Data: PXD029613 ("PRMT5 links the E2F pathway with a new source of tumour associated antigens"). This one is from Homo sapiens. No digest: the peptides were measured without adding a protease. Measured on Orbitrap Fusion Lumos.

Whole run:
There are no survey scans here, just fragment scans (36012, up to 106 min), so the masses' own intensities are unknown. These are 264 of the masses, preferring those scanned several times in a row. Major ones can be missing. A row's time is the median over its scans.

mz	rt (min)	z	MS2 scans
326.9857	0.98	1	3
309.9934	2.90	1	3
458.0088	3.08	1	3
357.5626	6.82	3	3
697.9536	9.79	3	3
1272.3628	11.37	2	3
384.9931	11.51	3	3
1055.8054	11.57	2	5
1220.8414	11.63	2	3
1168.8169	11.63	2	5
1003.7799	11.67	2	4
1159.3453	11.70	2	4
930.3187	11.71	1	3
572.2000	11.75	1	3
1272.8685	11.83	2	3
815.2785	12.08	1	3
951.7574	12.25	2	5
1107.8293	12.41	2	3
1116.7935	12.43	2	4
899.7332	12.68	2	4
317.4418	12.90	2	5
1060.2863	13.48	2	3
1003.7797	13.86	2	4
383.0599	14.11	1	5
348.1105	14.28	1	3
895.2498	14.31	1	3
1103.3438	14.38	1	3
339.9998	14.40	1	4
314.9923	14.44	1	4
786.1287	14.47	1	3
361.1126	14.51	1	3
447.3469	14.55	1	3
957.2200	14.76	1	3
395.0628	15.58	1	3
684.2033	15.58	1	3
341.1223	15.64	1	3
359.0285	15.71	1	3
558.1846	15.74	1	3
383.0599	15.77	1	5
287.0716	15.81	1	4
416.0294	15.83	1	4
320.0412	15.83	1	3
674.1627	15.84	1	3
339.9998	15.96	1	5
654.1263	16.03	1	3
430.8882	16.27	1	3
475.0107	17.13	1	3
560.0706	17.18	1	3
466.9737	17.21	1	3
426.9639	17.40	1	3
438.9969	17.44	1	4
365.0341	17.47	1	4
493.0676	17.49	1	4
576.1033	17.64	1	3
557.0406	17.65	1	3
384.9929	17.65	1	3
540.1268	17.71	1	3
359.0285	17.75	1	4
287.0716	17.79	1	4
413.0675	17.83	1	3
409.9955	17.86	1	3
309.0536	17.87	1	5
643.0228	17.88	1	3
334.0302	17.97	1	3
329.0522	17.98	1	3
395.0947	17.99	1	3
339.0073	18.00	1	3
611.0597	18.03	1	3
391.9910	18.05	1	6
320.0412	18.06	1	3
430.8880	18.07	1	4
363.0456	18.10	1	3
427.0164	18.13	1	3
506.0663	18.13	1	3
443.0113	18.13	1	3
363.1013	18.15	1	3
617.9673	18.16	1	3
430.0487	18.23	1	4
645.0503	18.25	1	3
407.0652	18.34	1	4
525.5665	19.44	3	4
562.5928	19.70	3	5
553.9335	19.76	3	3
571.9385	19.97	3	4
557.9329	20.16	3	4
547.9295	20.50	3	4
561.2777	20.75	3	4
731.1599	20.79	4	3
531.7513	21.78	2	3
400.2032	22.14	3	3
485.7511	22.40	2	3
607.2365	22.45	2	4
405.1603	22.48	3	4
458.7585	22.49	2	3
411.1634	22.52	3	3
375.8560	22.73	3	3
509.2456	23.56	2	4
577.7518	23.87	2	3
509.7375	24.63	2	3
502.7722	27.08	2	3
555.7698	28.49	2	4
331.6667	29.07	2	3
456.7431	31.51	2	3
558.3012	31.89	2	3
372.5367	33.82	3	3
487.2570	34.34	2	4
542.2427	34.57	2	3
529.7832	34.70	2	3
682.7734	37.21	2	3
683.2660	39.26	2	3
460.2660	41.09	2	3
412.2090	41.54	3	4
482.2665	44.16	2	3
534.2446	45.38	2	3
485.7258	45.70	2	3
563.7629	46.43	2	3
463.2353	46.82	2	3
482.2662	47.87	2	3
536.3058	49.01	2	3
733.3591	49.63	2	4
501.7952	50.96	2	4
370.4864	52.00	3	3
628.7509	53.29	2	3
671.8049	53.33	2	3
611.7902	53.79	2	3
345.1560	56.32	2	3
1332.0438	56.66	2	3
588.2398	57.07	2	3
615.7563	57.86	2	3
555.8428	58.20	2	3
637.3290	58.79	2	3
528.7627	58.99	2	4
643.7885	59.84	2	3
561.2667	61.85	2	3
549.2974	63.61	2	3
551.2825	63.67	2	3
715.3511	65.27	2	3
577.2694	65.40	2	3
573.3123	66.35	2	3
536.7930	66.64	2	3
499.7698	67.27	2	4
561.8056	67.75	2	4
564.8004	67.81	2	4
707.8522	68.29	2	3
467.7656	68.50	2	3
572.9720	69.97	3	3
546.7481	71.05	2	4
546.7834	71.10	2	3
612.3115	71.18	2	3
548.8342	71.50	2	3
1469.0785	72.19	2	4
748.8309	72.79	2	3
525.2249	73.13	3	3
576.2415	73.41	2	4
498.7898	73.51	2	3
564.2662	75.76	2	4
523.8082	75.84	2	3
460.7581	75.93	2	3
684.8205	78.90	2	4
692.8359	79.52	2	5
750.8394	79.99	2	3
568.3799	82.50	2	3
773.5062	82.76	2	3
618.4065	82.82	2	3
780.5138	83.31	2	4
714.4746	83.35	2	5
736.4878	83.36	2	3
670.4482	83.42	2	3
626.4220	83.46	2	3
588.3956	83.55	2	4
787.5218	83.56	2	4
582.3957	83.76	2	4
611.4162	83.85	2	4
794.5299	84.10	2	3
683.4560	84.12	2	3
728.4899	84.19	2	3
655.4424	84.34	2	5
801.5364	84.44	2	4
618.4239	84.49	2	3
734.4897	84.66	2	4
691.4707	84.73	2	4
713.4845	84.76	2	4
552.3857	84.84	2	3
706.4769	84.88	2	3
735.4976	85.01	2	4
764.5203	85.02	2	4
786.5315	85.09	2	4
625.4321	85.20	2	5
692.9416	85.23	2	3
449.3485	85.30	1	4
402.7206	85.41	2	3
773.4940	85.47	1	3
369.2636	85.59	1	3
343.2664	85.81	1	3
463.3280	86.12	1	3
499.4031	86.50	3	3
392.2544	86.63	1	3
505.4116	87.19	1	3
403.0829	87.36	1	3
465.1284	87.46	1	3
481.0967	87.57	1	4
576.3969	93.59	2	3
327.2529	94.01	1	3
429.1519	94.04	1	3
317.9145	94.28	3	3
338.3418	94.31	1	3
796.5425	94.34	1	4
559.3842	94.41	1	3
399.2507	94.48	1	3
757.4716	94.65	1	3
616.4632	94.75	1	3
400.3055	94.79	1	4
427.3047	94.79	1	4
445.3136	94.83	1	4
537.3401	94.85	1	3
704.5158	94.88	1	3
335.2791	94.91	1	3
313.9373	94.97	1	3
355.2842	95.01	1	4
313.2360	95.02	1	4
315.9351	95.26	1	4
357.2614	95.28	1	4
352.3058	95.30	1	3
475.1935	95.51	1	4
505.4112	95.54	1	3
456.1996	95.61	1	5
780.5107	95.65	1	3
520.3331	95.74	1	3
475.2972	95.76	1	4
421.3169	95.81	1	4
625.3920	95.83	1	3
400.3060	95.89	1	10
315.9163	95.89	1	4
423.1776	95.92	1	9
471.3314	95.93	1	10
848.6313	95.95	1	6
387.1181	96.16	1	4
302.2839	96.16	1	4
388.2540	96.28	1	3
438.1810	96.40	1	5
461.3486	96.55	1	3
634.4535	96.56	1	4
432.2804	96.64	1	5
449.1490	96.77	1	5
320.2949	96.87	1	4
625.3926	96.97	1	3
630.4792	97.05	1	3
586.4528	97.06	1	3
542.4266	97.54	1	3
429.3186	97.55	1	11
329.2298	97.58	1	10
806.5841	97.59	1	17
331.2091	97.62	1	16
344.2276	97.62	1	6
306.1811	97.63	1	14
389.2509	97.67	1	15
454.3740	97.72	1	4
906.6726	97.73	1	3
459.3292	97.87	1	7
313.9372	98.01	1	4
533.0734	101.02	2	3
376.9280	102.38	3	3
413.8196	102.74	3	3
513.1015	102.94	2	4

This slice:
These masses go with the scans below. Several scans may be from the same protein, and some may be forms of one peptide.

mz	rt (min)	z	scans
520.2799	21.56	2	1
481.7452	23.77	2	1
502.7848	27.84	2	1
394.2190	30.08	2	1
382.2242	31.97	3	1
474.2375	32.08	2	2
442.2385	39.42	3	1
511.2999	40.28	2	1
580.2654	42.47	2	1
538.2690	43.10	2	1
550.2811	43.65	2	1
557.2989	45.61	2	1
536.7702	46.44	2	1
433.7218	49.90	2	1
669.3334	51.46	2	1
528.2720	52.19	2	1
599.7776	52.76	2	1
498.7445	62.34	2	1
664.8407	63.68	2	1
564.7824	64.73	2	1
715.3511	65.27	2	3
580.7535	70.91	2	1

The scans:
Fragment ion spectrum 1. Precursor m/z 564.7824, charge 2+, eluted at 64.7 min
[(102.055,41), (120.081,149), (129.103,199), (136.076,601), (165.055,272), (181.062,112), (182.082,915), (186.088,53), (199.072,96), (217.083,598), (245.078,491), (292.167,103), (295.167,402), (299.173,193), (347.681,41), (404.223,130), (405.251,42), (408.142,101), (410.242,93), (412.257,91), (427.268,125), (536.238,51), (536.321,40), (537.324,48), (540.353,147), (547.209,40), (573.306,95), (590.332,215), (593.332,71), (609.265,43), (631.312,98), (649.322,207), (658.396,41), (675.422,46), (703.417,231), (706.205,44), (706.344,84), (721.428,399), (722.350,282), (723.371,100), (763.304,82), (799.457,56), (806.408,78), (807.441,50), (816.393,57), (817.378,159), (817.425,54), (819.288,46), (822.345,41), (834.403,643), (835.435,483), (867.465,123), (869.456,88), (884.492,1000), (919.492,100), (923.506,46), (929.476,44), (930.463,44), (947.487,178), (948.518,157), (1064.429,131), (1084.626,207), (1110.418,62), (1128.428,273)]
Call: DEYKIGQLY
Estimated confidence: 99%
Next best: nothing close
Identified fragments: 182.082 y1, 295.167 y2, 593.332 y5, 721.428 y6, 884.492 y7, 245.078 b2, 408.142 b3, 536.238 b4, 649.322 b5, 706.344 b6, 834.403 b7, 947.487 b8, 867.465 y7-NH3, 631.312 b5-H2O, 816.393 b7-H2O, 817.378 b7-NH3, 929.476 b8-H2O, 930.463 b8-NH3, 217.083 a2, 806.408 a7, 919.492 a8, 186.088 internal GQ, 292.167 internal YK, 299.173 internal IGQ, 405.251 internal YKI, 412.257 internal IGQL, 427.268 internal KIGQ, 102.055 E immonium, 136.076 Y immonium

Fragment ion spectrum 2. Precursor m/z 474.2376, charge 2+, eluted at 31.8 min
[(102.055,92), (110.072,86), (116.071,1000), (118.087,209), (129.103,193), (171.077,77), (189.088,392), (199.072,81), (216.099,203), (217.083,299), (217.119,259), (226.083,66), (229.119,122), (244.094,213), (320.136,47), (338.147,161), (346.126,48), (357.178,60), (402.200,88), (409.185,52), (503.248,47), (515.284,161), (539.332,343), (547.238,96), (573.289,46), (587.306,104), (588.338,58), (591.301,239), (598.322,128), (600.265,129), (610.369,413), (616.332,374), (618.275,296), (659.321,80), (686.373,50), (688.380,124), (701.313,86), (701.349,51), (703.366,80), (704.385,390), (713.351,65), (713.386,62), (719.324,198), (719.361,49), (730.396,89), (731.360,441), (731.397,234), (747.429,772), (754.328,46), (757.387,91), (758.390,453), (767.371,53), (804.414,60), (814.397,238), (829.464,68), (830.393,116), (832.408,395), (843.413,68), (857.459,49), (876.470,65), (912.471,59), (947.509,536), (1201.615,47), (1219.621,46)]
Call: SESDKAITP
Estimated confidence: 98%
Next best: nothing close
Identified fragments: 116.071 y1, 217.119 y2, 731.397 y7, 217.083 b2, 547.238 b5, 618.275 b6, 731.360 b7, 832.408 b8, 713.386 y7-H2O, 843.413 y8-NH3, 199.072 b2-H2O, 600.265 b6-H2O, 713.351 b7-H2O, 357.178 b7-H2O^2, 814.397 b8-H2O, 189.088 a2, 703.366 a7, 804.414 a8, 402.200 internal SDKA, 102.055 E immonium

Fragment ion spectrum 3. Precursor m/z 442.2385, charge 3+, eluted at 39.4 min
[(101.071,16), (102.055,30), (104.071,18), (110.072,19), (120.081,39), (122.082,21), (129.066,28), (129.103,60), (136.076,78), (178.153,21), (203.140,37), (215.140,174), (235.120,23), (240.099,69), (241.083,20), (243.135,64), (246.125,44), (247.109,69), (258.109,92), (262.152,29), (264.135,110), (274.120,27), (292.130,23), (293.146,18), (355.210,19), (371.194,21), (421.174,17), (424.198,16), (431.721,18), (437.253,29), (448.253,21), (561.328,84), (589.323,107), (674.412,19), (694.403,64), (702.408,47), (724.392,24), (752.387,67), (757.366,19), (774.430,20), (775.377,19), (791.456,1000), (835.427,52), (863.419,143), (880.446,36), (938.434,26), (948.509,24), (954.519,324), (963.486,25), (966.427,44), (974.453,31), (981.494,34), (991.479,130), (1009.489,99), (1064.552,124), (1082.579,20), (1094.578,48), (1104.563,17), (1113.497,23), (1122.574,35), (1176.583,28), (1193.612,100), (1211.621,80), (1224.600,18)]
Call: LEQYPTRPHIA
Estimated confidence: 99%
Next best: nothing close
Identified fragments: 203.140 y2, 437.253 y4, 694.403 y6, 791.456 y7, 954.519 y8, 1082.579 y9, 1211.621 y10, 243.135 b2, 371.194 b3, 1122.574 b9, 774.430 y7-NH3, 1193.612 y10-H2O, 1104.563 b9-H2O, 215.140 a2, 1094.578 a9, 235.120 internal PH, 240.099 internal EQ-H2O, 258.109 internal EQ, 264.135 internal QY-CO, 292.130 internal QY, 355.210 internal PTR, 421.174 internal EQY, 589.323 internal PTRPH, 702.408 internal PTRPHI, 101.071 Q immonium, 102.055 E immonium, 110.072 H immonium, 136.076 Y immonium

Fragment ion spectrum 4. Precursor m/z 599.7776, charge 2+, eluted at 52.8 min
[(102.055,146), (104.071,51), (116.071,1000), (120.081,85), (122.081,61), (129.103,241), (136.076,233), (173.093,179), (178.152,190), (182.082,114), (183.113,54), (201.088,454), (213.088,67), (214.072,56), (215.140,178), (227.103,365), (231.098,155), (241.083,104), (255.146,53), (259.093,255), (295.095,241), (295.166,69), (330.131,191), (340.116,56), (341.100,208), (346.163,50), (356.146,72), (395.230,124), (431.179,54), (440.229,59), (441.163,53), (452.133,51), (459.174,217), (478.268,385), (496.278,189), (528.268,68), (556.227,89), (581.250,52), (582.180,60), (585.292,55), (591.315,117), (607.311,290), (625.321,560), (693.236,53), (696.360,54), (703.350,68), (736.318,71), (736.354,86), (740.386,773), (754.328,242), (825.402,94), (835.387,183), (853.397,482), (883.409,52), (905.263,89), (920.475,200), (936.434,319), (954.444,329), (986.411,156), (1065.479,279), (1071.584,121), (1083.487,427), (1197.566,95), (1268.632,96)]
Call: AEEEPPTVTEP
Estimated confidence: 99%
Next best: nothing close
Identified fragments: 116.071 y1, 346.163 y3, 740.386 y7, 201.088 b2, 330.131 b3, 459.174 b4, 556.227 b5, 754.328 b7, 853.397 b8, 954.444 b9, 1083.487 b10, 227.103 y2-H2O, 528.268 y5-H2O, 625.321 y6-H2O, 441.163 b4-H2O, 736.318 b7-H2O, 835.387 b8-H2O, 936.434 b9-H2O, 1065.479 b10-H2O, 173.093 a2, 431.179 a4, 825.402 a8, 213.088 internal TE-H2O, 231.098 internal TE, 241.083 internal EE-H2O, 259.093 internal EE, 356.146 internal EEP, 395.230 internal PPTV, 496.278 internal PPTVT, 102.055 E immonium

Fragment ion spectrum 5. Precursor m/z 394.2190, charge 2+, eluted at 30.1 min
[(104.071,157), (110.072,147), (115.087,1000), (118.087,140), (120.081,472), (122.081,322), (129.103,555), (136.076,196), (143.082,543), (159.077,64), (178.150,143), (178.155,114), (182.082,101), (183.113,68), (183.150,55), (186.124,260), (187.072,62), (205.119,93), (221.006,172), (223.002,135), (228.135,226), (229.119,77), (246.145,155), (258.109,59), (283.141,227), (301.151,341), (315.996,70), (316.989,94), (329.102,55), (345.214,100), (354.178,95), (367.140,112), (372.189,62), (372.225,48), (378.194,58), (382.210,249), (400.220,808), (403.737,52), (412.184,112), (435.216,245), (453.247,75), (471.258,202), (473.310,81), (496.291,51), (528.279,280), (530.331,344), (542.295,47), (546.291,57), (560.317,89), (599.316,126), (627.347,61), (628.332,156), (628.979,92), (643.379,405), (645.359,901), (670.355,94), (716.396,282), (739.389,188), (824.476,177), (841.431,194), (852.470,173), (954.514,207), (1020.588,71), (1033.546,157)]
Call: AADGKVQV
Estimated confidence: 99%
Next best: nothing close
Identified fragments: 118.087 y1, 246.145 y2, 345.214 y3, 473.310 y4, 530.331 y5, 645.359 y6, 716.396 y7, 143.082 b2, 258.109 b3, 542.295 b6, 670.355 b7, 228.135 y2-H2O, 229.119 y2-NH3, 627.347 y6-H2O, 628.332 y6-NH3, 115.087 a2, 301.151 internal DGK, 372.189 internal ADGK, 400.220 internal DGKV

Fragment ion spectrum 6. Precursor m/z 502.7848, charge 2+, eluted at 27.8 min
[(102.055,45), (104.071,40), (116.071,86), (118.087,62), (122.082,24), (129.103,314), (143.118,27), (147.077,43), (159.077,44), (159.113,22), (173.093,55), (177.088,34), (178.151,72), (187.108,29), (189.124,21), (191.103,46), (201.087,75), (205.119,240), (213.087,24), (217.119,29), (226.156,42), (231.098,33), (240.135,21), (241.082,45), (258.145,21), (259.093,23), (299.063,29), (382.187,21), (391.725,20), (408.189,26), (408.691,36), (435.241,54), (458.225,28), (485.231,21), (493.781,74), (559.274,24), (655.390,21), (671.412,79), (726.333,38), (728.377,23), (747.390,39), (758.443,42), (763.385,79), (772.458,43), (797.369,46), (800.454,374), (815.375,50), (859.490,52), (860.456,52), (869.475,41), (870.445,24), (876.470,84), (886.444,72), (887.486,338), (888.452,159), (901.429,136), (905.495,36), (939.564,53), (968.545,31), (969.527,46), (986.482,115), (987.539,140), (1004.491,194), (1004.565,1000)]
Call: KLKETAESV
Estimated confidence: 95%
Next best: nothing close
Identified fragments: 118.087 y1, 205.119 y2, 763.385 y7, 876.470 y8, 671.412 b6, 800.454 b7, 887.486 b8, 187.108 y2-H2O, 391.725 b7-H2O^2, 869.475 b8-H2O, 435.241 b8-H2O^2, 772.458 a7, 859.490 a8, 493.781 parent-H2O^2, 1004.565 parent, 102.055 E immonium

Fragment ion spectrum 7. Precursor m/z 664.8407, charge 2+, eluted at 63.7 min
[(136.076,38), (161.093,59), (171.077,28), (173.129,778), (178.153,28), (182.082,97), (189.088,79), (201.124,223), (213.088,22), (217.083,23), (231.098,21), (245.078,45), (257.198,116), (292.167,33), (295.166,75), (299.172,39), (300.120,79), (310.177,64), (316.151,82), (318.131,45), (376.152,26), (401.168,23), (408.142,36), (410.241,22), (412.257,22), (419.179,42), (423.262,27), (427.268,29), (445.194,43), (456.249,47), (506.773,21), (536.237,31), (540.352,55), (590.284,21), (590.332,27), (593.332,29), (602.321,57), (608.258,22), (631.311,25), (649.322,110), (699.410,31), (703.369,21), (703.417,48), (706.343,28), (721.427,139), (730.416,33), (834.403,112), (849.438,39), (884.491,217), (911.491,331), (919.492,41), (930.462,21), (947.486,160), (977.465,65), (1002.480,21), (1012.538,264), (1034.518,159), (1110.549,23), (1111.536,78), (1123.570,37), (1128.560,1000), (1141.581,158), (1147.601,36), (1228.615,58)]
Compared with scan 1, this peptide measures about 200.12 Da heavier. The peaks in common include scan 1's y1, y2, y5, y6 and y7. Moved by the same mass: scan 1's b2 to 445.194 (b4 here), b3 to 608.258 (b5 here), b5 to 849.438 (b7 here), b7 to 1034.518 (b9 here), b8 to 1147.601 (b10 here).
Call: TVDEYKIGQLY
Estimated confidence: 99%
Next best: nothing close
Identified fragments: 182.082 y1, 295.166 y2, 593.332 y5, 721.427 y6, 884.491 y7, 1128.560 y9, 201.124 b2, 316.151 b3, 445.194 b4, 608.258 b5, 849.438 b7, 1034.518 b9, 1147.601 b10, 1110.549 y9-H2O, 1111.536 y9-NH3, 173.129 a2, 217.083 internal DE-CO, 245.078 internal DE, 292.167 internal YK, 299.172 internal IGQ, 408.142 internal DEY, 412.257 internal IGQL, 427.268 internal KIGQ, 536.237 internal DEYK, 136.076 Y immonium
Another precursor seems to contribute: TSETPDYLLKY (2+), giving 189.088 b2, 310.177 y2, 318.131 b3, 419.179 b4, 423.262 y3, 699.410 y5, 911.491 y7, 1012.538 y8, 1141.581 y9, 1228.615 y10

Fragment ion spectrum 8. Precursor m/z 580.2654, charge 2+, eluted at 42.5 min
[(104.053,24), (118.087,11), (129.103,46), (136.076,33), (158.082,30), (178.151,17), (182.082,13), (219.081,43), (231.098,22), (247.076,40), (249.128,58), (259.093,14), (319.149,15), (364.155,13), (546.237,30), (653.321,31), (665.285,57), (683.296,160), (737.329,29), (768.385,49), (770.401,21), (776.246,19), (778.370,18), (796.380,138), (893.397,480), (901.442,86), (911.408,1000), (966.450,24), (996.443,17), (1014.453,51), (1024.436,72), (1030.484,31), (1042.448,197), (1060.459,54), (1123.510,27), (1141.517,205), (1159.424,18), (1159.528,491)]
Call: EEMRHIDMV
Estimated confidence: 99%
Next best: nothing close
Identified fragments: 118.087 y1, 249.128 y2, 364.155 y3, 770.401 y6, 901.442 y7, 1030.484 y8, 259.093 b2, 546.237 b4, 683.296 b5, 796.380 b6, 911.408 b7, 1042.448 b8, 665.285 b5-H2O, 778.370 b6-H2O, 893.397 b7-H2O, 1024.436 b8-H2O, 231.098 a2, 768.385 a6, 1014.453 a8, 1159.528 parent, 219.081 internal DM-CO, 247.076 internal DM, 104.053 M immonium

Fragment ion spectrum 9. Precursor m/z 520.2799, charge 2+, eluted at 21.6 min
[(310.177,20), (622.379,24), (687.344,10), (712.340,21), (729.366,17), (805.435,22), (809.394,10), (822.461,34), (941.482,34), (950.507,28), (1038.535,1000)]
Call: KEHKNLAEA
Estimated confidence: 60%
Next best: nothing close
Identified fragments: 950.507 b8
Another precursor seems to contribute: SEAERRPPP (2+), giving 310.177 y3, 622.379 y5, 729.366 b6, 822.461 y7

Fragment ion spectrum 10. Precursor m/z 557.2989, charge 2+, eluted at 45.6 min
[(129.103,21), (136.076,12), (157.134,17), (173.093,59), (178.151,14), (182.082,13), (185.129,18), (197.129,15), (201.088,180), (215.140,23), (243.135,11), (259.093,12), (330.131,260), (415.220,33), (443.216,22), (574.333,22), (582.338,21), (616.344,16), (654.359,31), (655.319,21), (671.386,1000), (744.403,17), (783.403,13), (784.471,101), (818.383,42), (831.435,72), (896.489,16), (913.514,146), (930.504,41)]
Call: AEEIPSRIQA
Estimated confidence: 99%
Next best: nothing close
Identified fragments: 574.333 y5, 671.386 y6, 784.471 y7, 913.514 y8, 201.088 b2, 330.131 b3, 443.216 b4, 783.403 b7, 896.489 b8, 654.359 y6-NH3, 173.093 a2, 415.220 a4, 215.140 internal EI-CO, 243.135 internal EI, 259.093 internal EE, 582.338 internal PSRIQ

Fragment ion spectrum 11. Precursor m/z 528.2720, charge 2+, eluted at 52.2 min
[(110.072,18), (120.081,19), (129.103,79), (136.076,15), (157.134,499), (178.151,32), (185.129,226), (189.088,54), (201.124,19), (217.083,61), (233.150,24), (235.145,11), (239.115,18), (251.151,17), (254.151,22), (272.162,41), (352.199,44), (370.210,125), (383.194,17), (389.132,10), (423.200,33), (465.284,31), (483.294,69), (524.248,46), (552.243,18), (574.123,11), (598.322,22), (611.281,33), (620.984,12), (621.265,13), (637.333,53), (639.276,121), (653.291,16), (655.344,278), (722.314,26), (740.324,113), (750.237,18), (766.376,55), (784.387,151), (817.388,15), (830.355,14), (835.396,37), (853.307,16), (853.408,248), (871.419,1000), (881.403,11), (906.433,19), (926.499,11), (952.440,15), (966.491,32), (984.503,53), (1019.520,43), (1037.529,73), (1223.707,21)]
Call: ALSEGDIHTL
Estimated confidence: 99%
Next best: nothing close
Identified fragments: 233.150 y2, 370.210 y3, 483.294 y4, 598.322 y5, 655.344 y6, 784.387 y7, 871.419 y8, 984.503 y9, 185.129 b2, 272.162 b3, 352.199 y3-H2O, 465.284 y4-H2O, 637.333 y6-H2O, 766.376 y7-H2O, 853.408 y8-H2O, 966.491 y9-H2O, 254.151 b3-H2O, 383.194 b4-H2O, 906.433 b9-H2O, 157.134 a2, 189.088 internal SE-CO, 201.124 internal LS, 217.083 internal SE, 239.115 internal HT, 251.151 internal IH, 389.132 internal SEGD, 423.200 internal GDIH, 110.072 H immonium

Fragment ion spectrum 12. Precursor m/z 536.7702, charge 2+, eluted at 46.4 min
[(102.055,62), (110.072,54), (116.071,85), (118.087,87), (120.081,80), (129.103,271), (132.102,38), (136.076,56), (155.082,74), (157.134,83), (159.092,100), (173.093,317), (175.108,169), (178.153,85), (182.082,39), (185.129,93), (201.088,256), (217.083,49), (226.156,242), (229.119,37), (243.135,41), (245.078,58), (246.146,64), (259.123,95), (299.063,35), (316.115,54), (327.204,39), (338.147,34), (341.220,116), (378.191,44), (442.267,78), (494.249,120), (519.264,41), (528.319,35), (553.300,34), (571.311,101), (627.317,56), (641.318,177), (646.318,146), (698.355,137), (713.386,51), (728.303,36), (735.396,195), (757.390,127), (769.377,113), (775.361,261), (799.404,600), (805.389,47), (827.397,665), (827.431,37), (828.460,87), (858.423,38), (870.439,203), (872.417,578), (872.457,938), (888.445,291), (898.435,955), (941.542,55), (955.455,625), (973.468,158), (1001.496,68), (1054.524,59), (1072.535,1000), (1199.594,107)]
Call: AEHRFWAGV
Estimated confidence: 99%
Next best: nothing close
Identified fragments: 118.087 y1, 175.108 y2, 246.146 y3, 735.396 y6, 872.457 y7, 1001.496 y8, 201.088 b2, 338.147 b3, 494.249 b4, 641.318 b5, 827.397 b6, 898.435 b7, 955.455 b8, 173.093 a2, 799.404 a6, 870.439 a7, 1072.535 parent, 627.317 internal HRFW, 102.055 E immonium, 110.072 H immonium, 120.081 F immonium, 159.092 W immonium
Another precursor seems to contribute: AEDWETPKP (2+), giving 116.071 y1, 316.115 b3, 341.220 y3, 442.267 y4, 571.311 y5, 757.390 y6, 872.417 y7

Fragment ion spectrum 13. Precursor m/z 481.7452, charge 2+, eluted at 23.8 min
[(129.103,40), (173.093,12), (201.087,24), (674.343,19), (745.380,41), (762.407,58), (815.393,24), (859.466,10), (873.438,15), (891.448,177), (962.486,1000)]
Call: AEASMRARA
Estimated confidence: 90%
Next best: nothing close
Identified fragments: 762.407 y7, 891.448 y8, 201.087 b2, 873.438 b8, 674.343 y6-NH3, 745.380 y7-NH3, 173.093 a2, 962.486 parent

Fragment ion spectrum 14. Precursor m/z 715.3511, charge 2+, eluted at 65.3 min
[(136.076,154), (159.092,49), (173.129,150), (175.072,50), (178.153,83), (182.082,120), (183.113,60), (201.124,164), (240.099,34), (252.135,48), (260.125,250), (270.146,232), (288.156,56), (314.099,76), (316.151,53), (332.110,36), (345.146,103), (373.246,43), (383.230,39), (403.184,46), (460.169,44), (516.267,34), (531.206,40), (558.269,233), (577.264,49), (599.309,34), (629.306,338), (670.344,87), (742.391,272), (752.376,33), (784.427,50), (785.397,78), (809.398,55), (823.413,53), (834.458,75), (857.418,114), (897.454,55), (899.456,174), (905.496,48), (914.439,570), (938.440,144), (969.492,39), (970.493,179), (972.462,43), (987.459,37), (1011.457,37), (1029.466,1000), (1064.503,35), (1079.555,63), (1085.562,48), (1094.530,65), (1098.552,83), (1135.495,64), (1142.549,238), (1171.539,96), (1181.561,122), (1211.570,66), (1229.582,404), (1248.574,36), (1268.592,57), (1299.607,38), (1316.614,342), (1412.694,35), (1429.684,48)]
Call: LSSLDGDLAGRYY
Estimated confidence: 99%
Next best: nothing close
Identified fragments: 182.082 y1, 345.146 y2, 558.269 y4, 629.306 y5, 742.391 y6, 857.418 y7, 914.439 y8, 1029.466 y9, 1142.549 y10, 1229.582 y11, 1316.614 y12, 201.124 b2, 288.156 b3, 516.267 b5, 1085.562 b11, 1011.457 y9-H2O, 1211.570 y11-H2O, 183.113 b2-H2O, 270.146 b3-H2O, 383.230 b4-H2O, 173.129 a2, 175.072 internal SS, 316.151 internal SLD, 403.184 internal SSLD, 136.076 Y immonium
Another precursor seems to contribute: DSEQADIARM[+15.9949]LY (2+), giving 332.110 b3, 460.169 b4, 531.206 b5, 897.454 y7

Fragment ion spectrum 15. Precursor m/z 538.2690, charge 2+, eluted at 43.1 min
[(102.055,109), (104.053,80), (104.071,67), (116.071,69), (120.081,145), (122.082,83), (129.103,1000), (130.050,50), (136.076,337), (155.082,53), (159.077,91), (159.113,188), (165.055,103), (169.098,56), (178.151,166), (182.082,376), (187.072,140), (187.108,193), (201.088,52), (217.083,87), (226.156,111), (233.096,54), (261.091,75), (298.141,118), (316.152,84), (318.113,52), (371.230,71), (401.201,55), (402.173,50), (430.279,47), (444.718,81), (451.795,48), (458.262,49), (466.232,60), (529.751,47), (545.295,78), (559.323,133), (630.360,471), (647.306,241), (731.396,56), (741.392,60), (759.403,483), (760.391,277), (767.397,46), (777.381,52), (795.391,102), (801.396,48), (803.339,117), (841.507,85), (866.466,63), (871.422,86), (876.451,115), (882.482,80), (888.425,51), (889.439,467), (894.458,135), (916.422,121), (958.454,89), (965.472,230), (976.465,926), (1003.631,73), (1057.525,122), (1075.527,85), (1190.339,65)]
Call: VSEIKSSYY
Estimated confidence: 99%
Next best: nothing close
Identified fragments: 182.082 y1, 647.306 y5, 760.391 y6, 889.439 y7, 976.465 y8, 187.108 b2, 316.152 b3, 731.396 b7, 894.458 b8, 871.422 y7-H2O, 958.454 y8-H2O, 169.098 b2-H2O, 298.141 b3-H2O, 876.451 b8-H2O, 159.113 a2, 866.466 a8, 217.083 internal SE, 371.230 internal EIK, 458.262 internal SEIK, 466.232 internal KSSY, 102.055 E immonium, 136.076 Y immonium

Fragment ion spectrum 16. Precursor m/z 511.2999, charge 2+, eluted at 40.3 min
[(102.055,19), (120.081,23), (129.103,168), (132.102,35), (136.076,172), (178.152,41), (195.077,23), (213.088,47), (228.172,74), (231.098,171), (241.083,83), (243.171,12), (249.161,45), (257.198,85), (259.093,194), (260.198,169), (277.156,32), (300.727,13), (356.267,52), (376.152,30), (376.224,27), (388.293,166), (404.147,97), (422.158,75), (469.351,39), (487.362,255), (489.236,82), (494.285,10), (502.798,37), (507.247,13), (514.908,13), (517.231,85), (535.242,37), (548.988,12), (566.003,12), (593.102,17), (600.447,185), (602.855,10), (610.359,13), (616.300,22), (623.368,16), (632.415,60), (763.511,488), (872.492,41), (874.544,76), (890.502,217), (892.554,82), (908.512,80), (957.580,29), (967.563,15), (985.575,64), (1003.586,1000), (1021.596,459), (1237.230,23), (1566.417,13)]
Call: EEYIVKKL
Estimated confidence: 99%
Next best: nothing close
Identified fragments: 132.102 y1, 260.198 y2, 388.293 y3, 487.362 y4, 600.447 y5, 300.727 y5^2, 763.511 y6, 892.554 y7, 259.093 b2, 422.158 b3, 535.242 b4, 890.502 b7, 243.171 y2-NH3, 469.351 y4-H2O, 874.544 y7-H2O, 241.083 b2-H2O, 404.147 b3-H2O, 517.231 b4-H2O, 616.300 b5-H2O, 872.492 b7-H2O, 102.055 a1, 231.098 a2, 507.247 a4, 1021.596 parent, 228.172 internal VK, 249.161 internal YI-CO, 257.198 internal KK, 277.156 internal YI, 356.267 internal VKK, 376.224 internal YIV, 136.076 Y immonium

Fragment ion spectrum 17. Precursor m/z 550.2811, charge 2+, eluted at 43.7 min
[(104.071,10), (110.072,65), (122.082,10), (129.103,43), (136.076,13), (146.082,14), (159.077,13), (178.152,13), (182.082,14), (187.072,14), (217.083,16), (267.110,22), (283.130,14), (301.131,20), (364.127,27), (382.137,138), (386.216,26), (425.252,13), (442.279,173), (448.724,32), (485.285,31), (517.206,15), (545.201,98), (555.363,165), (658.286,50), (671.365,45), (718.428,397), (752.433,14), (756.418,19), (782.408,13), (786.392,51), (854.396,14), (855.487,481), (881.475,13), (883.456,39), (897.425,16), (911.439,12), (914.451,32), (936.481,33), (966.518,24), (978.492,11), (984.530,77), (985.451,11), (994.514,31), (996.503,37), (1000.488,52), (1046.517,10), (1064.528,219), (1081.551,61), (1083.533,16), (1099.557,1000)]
Call: DEHYIPRAV
Estimated confidence: 99%
Next best: nothing close
Identified fragments: 442.279 y4, 555.363 y5, 718.428 y6, 855.487 y7, 984.530 y8, 382.137 b3, 545.201 b4, 658.286 b5, 911.439 b7, 425.252 y4-NH3, 966.518 y8-H2O, 364.127 b3-H2O, 217.083 a2, 517.206 a4, 1099.557 parent, 267.110 internal EH, 301.131 internal HY, 110.072 H immonium, 136.076 Y immonium
Another precursor seems to contribute: GEQDWVNRP (2+), giving 187.072 b2, 386.216 y3, 485.285 y4, 671.365 y5, 786.392 y6, 914.451 y7, 985.451 b8

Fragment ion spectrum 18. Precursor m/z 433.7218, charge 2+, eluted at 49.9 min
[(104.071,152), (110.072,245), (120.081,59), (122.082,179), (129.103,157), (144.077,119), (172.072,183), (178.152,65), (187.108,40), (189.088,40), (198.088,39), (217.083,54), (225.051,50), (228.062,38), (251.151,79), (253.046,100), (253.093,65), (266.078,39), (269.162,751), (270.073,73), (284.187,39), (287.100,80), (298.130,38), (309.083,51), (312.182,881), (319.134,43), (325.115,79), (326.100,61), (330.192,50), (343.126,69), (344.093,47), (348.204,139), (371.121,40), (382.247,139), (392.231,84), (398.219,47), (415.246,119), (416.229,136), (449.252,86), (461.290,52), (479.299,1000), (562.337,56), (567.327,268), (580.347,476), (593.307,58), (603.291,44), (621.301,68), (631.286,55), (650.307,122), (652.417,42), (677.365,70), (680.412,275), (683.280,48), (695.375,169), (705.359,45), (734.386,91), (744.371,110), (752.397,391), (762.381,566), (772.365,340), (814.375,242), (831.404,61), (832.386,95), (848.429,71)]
Call: NGDTPLHL
Estimated confidence: 99%
Next best: nothing close
Identified fragments: 269.162 y2, 382.247 y3, 479.299 y4, 580.347 y5, 695.375 y6, 752.397 y7, 172.072 b2, 287.100 b3, 251.151 y2-H2O, 461.290 y4-H2O, 562.337 y5-H2O, 677.365 y6-H2O, 734.386 y7-H2O, 270.073 b3-NH3, 371.121 b4-NH3, 144.077 a2, 189.088 internal DT-CO, 217.083 internal DT, 348.204 internal PLH, 449.252 internal TPLH, 110.072 H immonium

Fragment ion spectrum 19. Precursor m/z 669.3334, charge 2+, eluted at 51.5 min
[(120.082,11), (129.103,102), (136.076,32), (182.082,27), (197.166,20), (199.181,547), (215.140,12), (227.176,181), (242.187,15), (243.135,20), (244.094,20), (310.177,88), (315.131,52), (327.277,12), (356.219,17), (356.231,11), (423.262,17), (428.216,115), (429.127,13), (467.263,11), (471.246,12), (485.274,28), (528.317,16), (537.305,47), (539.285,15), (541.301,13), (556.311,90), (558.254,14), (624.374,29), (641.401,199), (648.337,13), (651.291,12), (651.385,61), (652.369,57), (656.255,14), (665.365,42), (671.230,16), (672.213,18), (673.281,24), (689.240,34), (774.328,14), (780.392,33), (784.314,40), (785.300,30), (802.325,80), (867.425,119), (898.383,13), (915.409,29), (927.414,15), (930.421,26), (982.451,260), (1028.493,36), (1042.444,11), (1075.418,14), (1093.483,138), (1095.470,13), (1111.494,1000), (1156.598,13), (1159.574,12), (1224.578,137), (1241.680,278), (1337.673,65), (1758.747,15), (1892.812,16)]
Call: LIEDSDQNLKY
Estimated confidence: 99%
Next best: nothing close
Identified fragments: 182.082 y1, 310.177 y2, 423.262 y3, 537.305 y4, 665.365 y5, 780.392 y6, 867.425 y7, 982.451 y8, 1111.494 y9, 1224.578 y10, 227.176 b2, 356.219 b3, 471.246 b4, 915.409 b8, 1028.493 b9, 1156.598 b10, 648.337 y5-NH3, 1093.483 y9-H2O, 898.383 b8-NH3, 199.181 a2, 215.140 internal IE-CO, 242.187 internal LK, 243.135 internal IE, 244.094 internal DQ, 356.231 internal NLK, 136.076 Y immonium

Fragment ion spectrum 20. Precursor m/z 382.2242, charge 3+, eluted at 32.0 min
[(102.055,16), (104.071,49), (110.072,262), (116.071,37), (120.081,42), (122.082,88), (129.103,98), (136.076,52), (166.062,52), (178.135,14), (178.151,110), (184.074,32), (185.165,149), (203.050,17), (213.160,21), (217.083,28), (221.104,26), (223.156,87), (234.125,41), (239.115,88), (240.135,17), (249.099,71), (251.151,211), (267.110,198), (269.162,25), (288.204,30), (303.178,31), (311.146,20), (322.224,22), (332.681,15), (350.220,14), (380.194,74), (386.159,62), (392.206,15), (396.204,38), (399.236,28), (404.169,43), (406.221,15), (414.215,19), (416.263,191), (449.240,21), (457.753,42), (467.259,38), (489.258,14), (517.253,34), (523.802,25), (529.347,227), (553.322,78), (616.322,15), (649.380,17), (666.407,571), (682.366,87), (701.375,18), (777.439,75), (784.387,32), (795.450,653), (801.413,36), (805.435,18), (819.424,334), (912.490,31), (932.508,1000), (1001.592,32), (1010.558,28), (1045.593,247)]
Call: VLHEHIQRL
Estimated confidence: 99%
Next best: nothing close
Identified fragments: 288.204 y2, 416.263 y3, 529.347 y4, 666.407 y5, 795.450 y6, 932.508 y7, 1045.593 y8, 213.160 b2, 350.220 b3, 240.135 b4^2, 616.322 b5, 399.236 y3-NH3, 649.380 y5-NH3, 777.439 y6-H2O, 457.753 y7-H2O^2, 185.165 a2, 322.224 a3, 223.156 internal LH-CO, 239.115 internal HE-CO, 249.099 internal HE-H2O, 251.151 internal LH, 267.110 internal HE, 380.194 internal LHE, 386.159 internal HEH-H2O, 404.169 internal HEH, 517.253 internal LHEH, 102.055 E immonium, 110.072 H immonium

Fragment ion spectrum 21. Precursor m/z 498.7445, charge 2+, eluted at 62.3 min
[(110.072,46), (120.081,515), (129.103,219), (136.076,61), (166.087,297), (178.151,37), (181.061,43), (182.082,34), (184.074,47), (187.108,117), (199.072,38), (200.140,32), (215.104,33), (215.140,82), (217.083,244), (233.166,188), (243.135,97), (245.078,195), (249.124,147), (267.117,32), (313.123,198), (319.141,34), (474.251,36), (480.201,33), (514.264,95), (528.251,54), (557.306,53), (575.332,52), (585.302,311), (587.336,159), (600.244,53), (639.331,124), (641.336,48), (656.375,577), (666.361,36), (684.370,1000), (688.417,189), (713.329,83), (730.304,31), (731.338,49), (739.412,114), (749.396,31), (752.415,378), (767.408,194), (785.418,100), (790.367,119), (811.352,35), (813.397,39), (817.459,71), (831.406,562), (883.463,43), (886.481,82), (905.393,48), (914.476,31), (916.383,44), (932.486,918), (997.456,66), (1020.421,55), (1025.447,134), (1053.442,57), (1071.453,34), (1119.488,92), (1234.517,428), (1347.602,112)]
Call: DELRAVM[+15.9949]F
Estimated confidence: 99%
Next best: nothing close
Identified fragments: 166.087 y1, 313.123 y2, 639.331 y5, 752.415 y6, 245.078 b2, 514.264 b4, 585.302 b5, 684.370 b6, 831.406 b7, 575.332 y5-CH4SO, 688.417 y6-CH4SO, 817.459 y7-CH4SO, 249.124 b4-NH3^2, 666.361 b6-H2O, 767.408 b7-CH4SO, 813.397 b7-H2O, 217.083 a2, 557.306 a5, 656.375 a6, 215.140 internal EL-CO, 243.135 internal EL, 474.251 internal RAVM[+15.9949], 120.081 F immonium
Another precursor seems to contribute: FIDVDDERWHY (3+), giving 182.082 y1, 319.141 y2, 790.367 y5, 905.393 y6, 1020.421 y7, 1119.488 y8, 1234.517 y9, 1347.602 y10

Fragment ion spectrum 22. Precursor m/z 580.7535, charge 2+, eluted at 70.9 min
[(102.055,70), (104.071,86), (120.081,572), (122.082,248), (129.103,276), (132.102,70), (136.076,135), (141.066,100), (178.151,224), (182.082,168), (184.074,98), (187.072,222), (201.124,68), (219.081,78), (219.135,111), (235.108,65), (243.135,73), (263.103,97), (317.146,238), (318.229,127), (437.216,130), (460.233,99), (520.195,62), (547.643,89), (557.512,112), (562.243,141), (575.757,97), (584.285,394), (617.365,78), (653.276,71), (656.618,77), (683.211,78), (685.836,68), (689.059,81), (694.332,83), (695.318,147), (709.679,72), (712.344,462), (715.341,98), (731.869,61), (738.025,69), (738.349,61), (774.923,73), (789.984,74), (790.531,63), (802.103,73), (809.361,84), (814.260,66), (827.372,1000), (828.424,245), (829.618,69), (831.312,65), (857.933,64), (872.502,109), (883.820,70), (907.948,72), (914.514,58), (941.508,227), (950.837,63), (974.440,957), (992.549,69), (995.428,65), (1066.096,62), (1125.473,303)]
Call: GEFDQFRDF
Estimated confidence: 99%
Next best: nothing close
Identified fragments: 437.216 y3, 584.285 y4, 712.344 y5, 827.372 y6, 974.440 y7, 187.072 b2, 995.428 b8, 263.103 y2-H2O, 694.332 y5-H2O, 695.318 y5-NH3, 809.361 y6-H2O, 102.055 E immonium, 120.081 F immonium

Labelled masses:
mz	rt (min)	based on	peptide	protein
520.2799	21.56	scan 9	KEHKNLAEA (uncertain)	YME1L1, if the peptide is right
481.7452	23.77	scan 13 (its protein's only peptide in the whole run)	AEASMRARA	MAGEF1 (rests on one peptide)
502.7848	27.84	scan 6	KLKETAESV	HSPA4
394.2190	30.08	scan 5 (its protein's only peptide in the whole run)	AADGKVQV	CFD (rests on one peptide)
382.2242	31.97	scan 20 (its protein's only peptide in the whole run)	VLHEHIQRL	GAPVD1 (rests on one peptide)
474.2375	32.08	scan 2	SESDKAITP	AKAP12
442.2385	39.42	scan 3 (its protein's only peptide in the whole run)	LEQYPTRPHIA	METTL5 (rests on one peptide)
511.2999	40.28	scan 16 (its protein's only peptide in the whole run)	EEYIVKKL	SLC35F2 (rests on one peptide)
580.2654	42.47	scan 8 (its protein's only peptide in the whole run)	EEMRHIDMV	HK2 (rests on one peptide)
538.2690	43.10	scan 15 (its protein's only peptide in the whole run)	VSEIKSSYY	DHTKD1 (rests on one peptide)
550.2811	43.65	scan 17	DEHYIPRAV	TUBG2 (or a close relative)
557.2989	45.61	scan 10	AEEIPSRIQA	BAZ2A
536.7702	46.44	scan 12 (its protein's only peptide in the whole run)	AEHRFWAGV	ABCA7 (rests on one peptide)
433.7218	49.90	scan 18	NGDTPLHL	NFKB2
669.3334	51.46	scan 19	LIEDSDQNLKY	AP3D1
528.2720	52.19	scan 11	ALSEGDIHTL	ITGAV
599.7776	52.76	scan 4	AEEEPPTVTEP	AKAP12
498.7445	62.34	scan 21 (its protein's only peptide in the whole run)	DELRAVM[+15.9949]F	MAP7D3 (rests on one peptide)
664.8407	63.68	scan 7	TVDEYKIGQLY	PITPNC1
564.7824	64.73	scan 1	DEYKIGQLY	PITPNC1
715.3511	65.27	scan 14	LSSLDGDLAGRYY	CKB
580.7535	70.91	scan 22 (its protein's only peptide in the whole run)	GEFDQFRDF	GARIN5A (rests on one peptide)

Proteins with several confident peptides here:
- Scans 1 and 7: 2 peptides of Cytoplasmic phosphatidylinositol transfer protein 1 (PITPNC1, Q9UKF7). These scans cover residues 13-23 of its 332 residues.
- Scans 2 and 4: 2 peptides of A-kinase anchor protein 12 (AKAP12, Q02952). These scans cover residues 943-953 and 1753-1761 of its 1782 residues.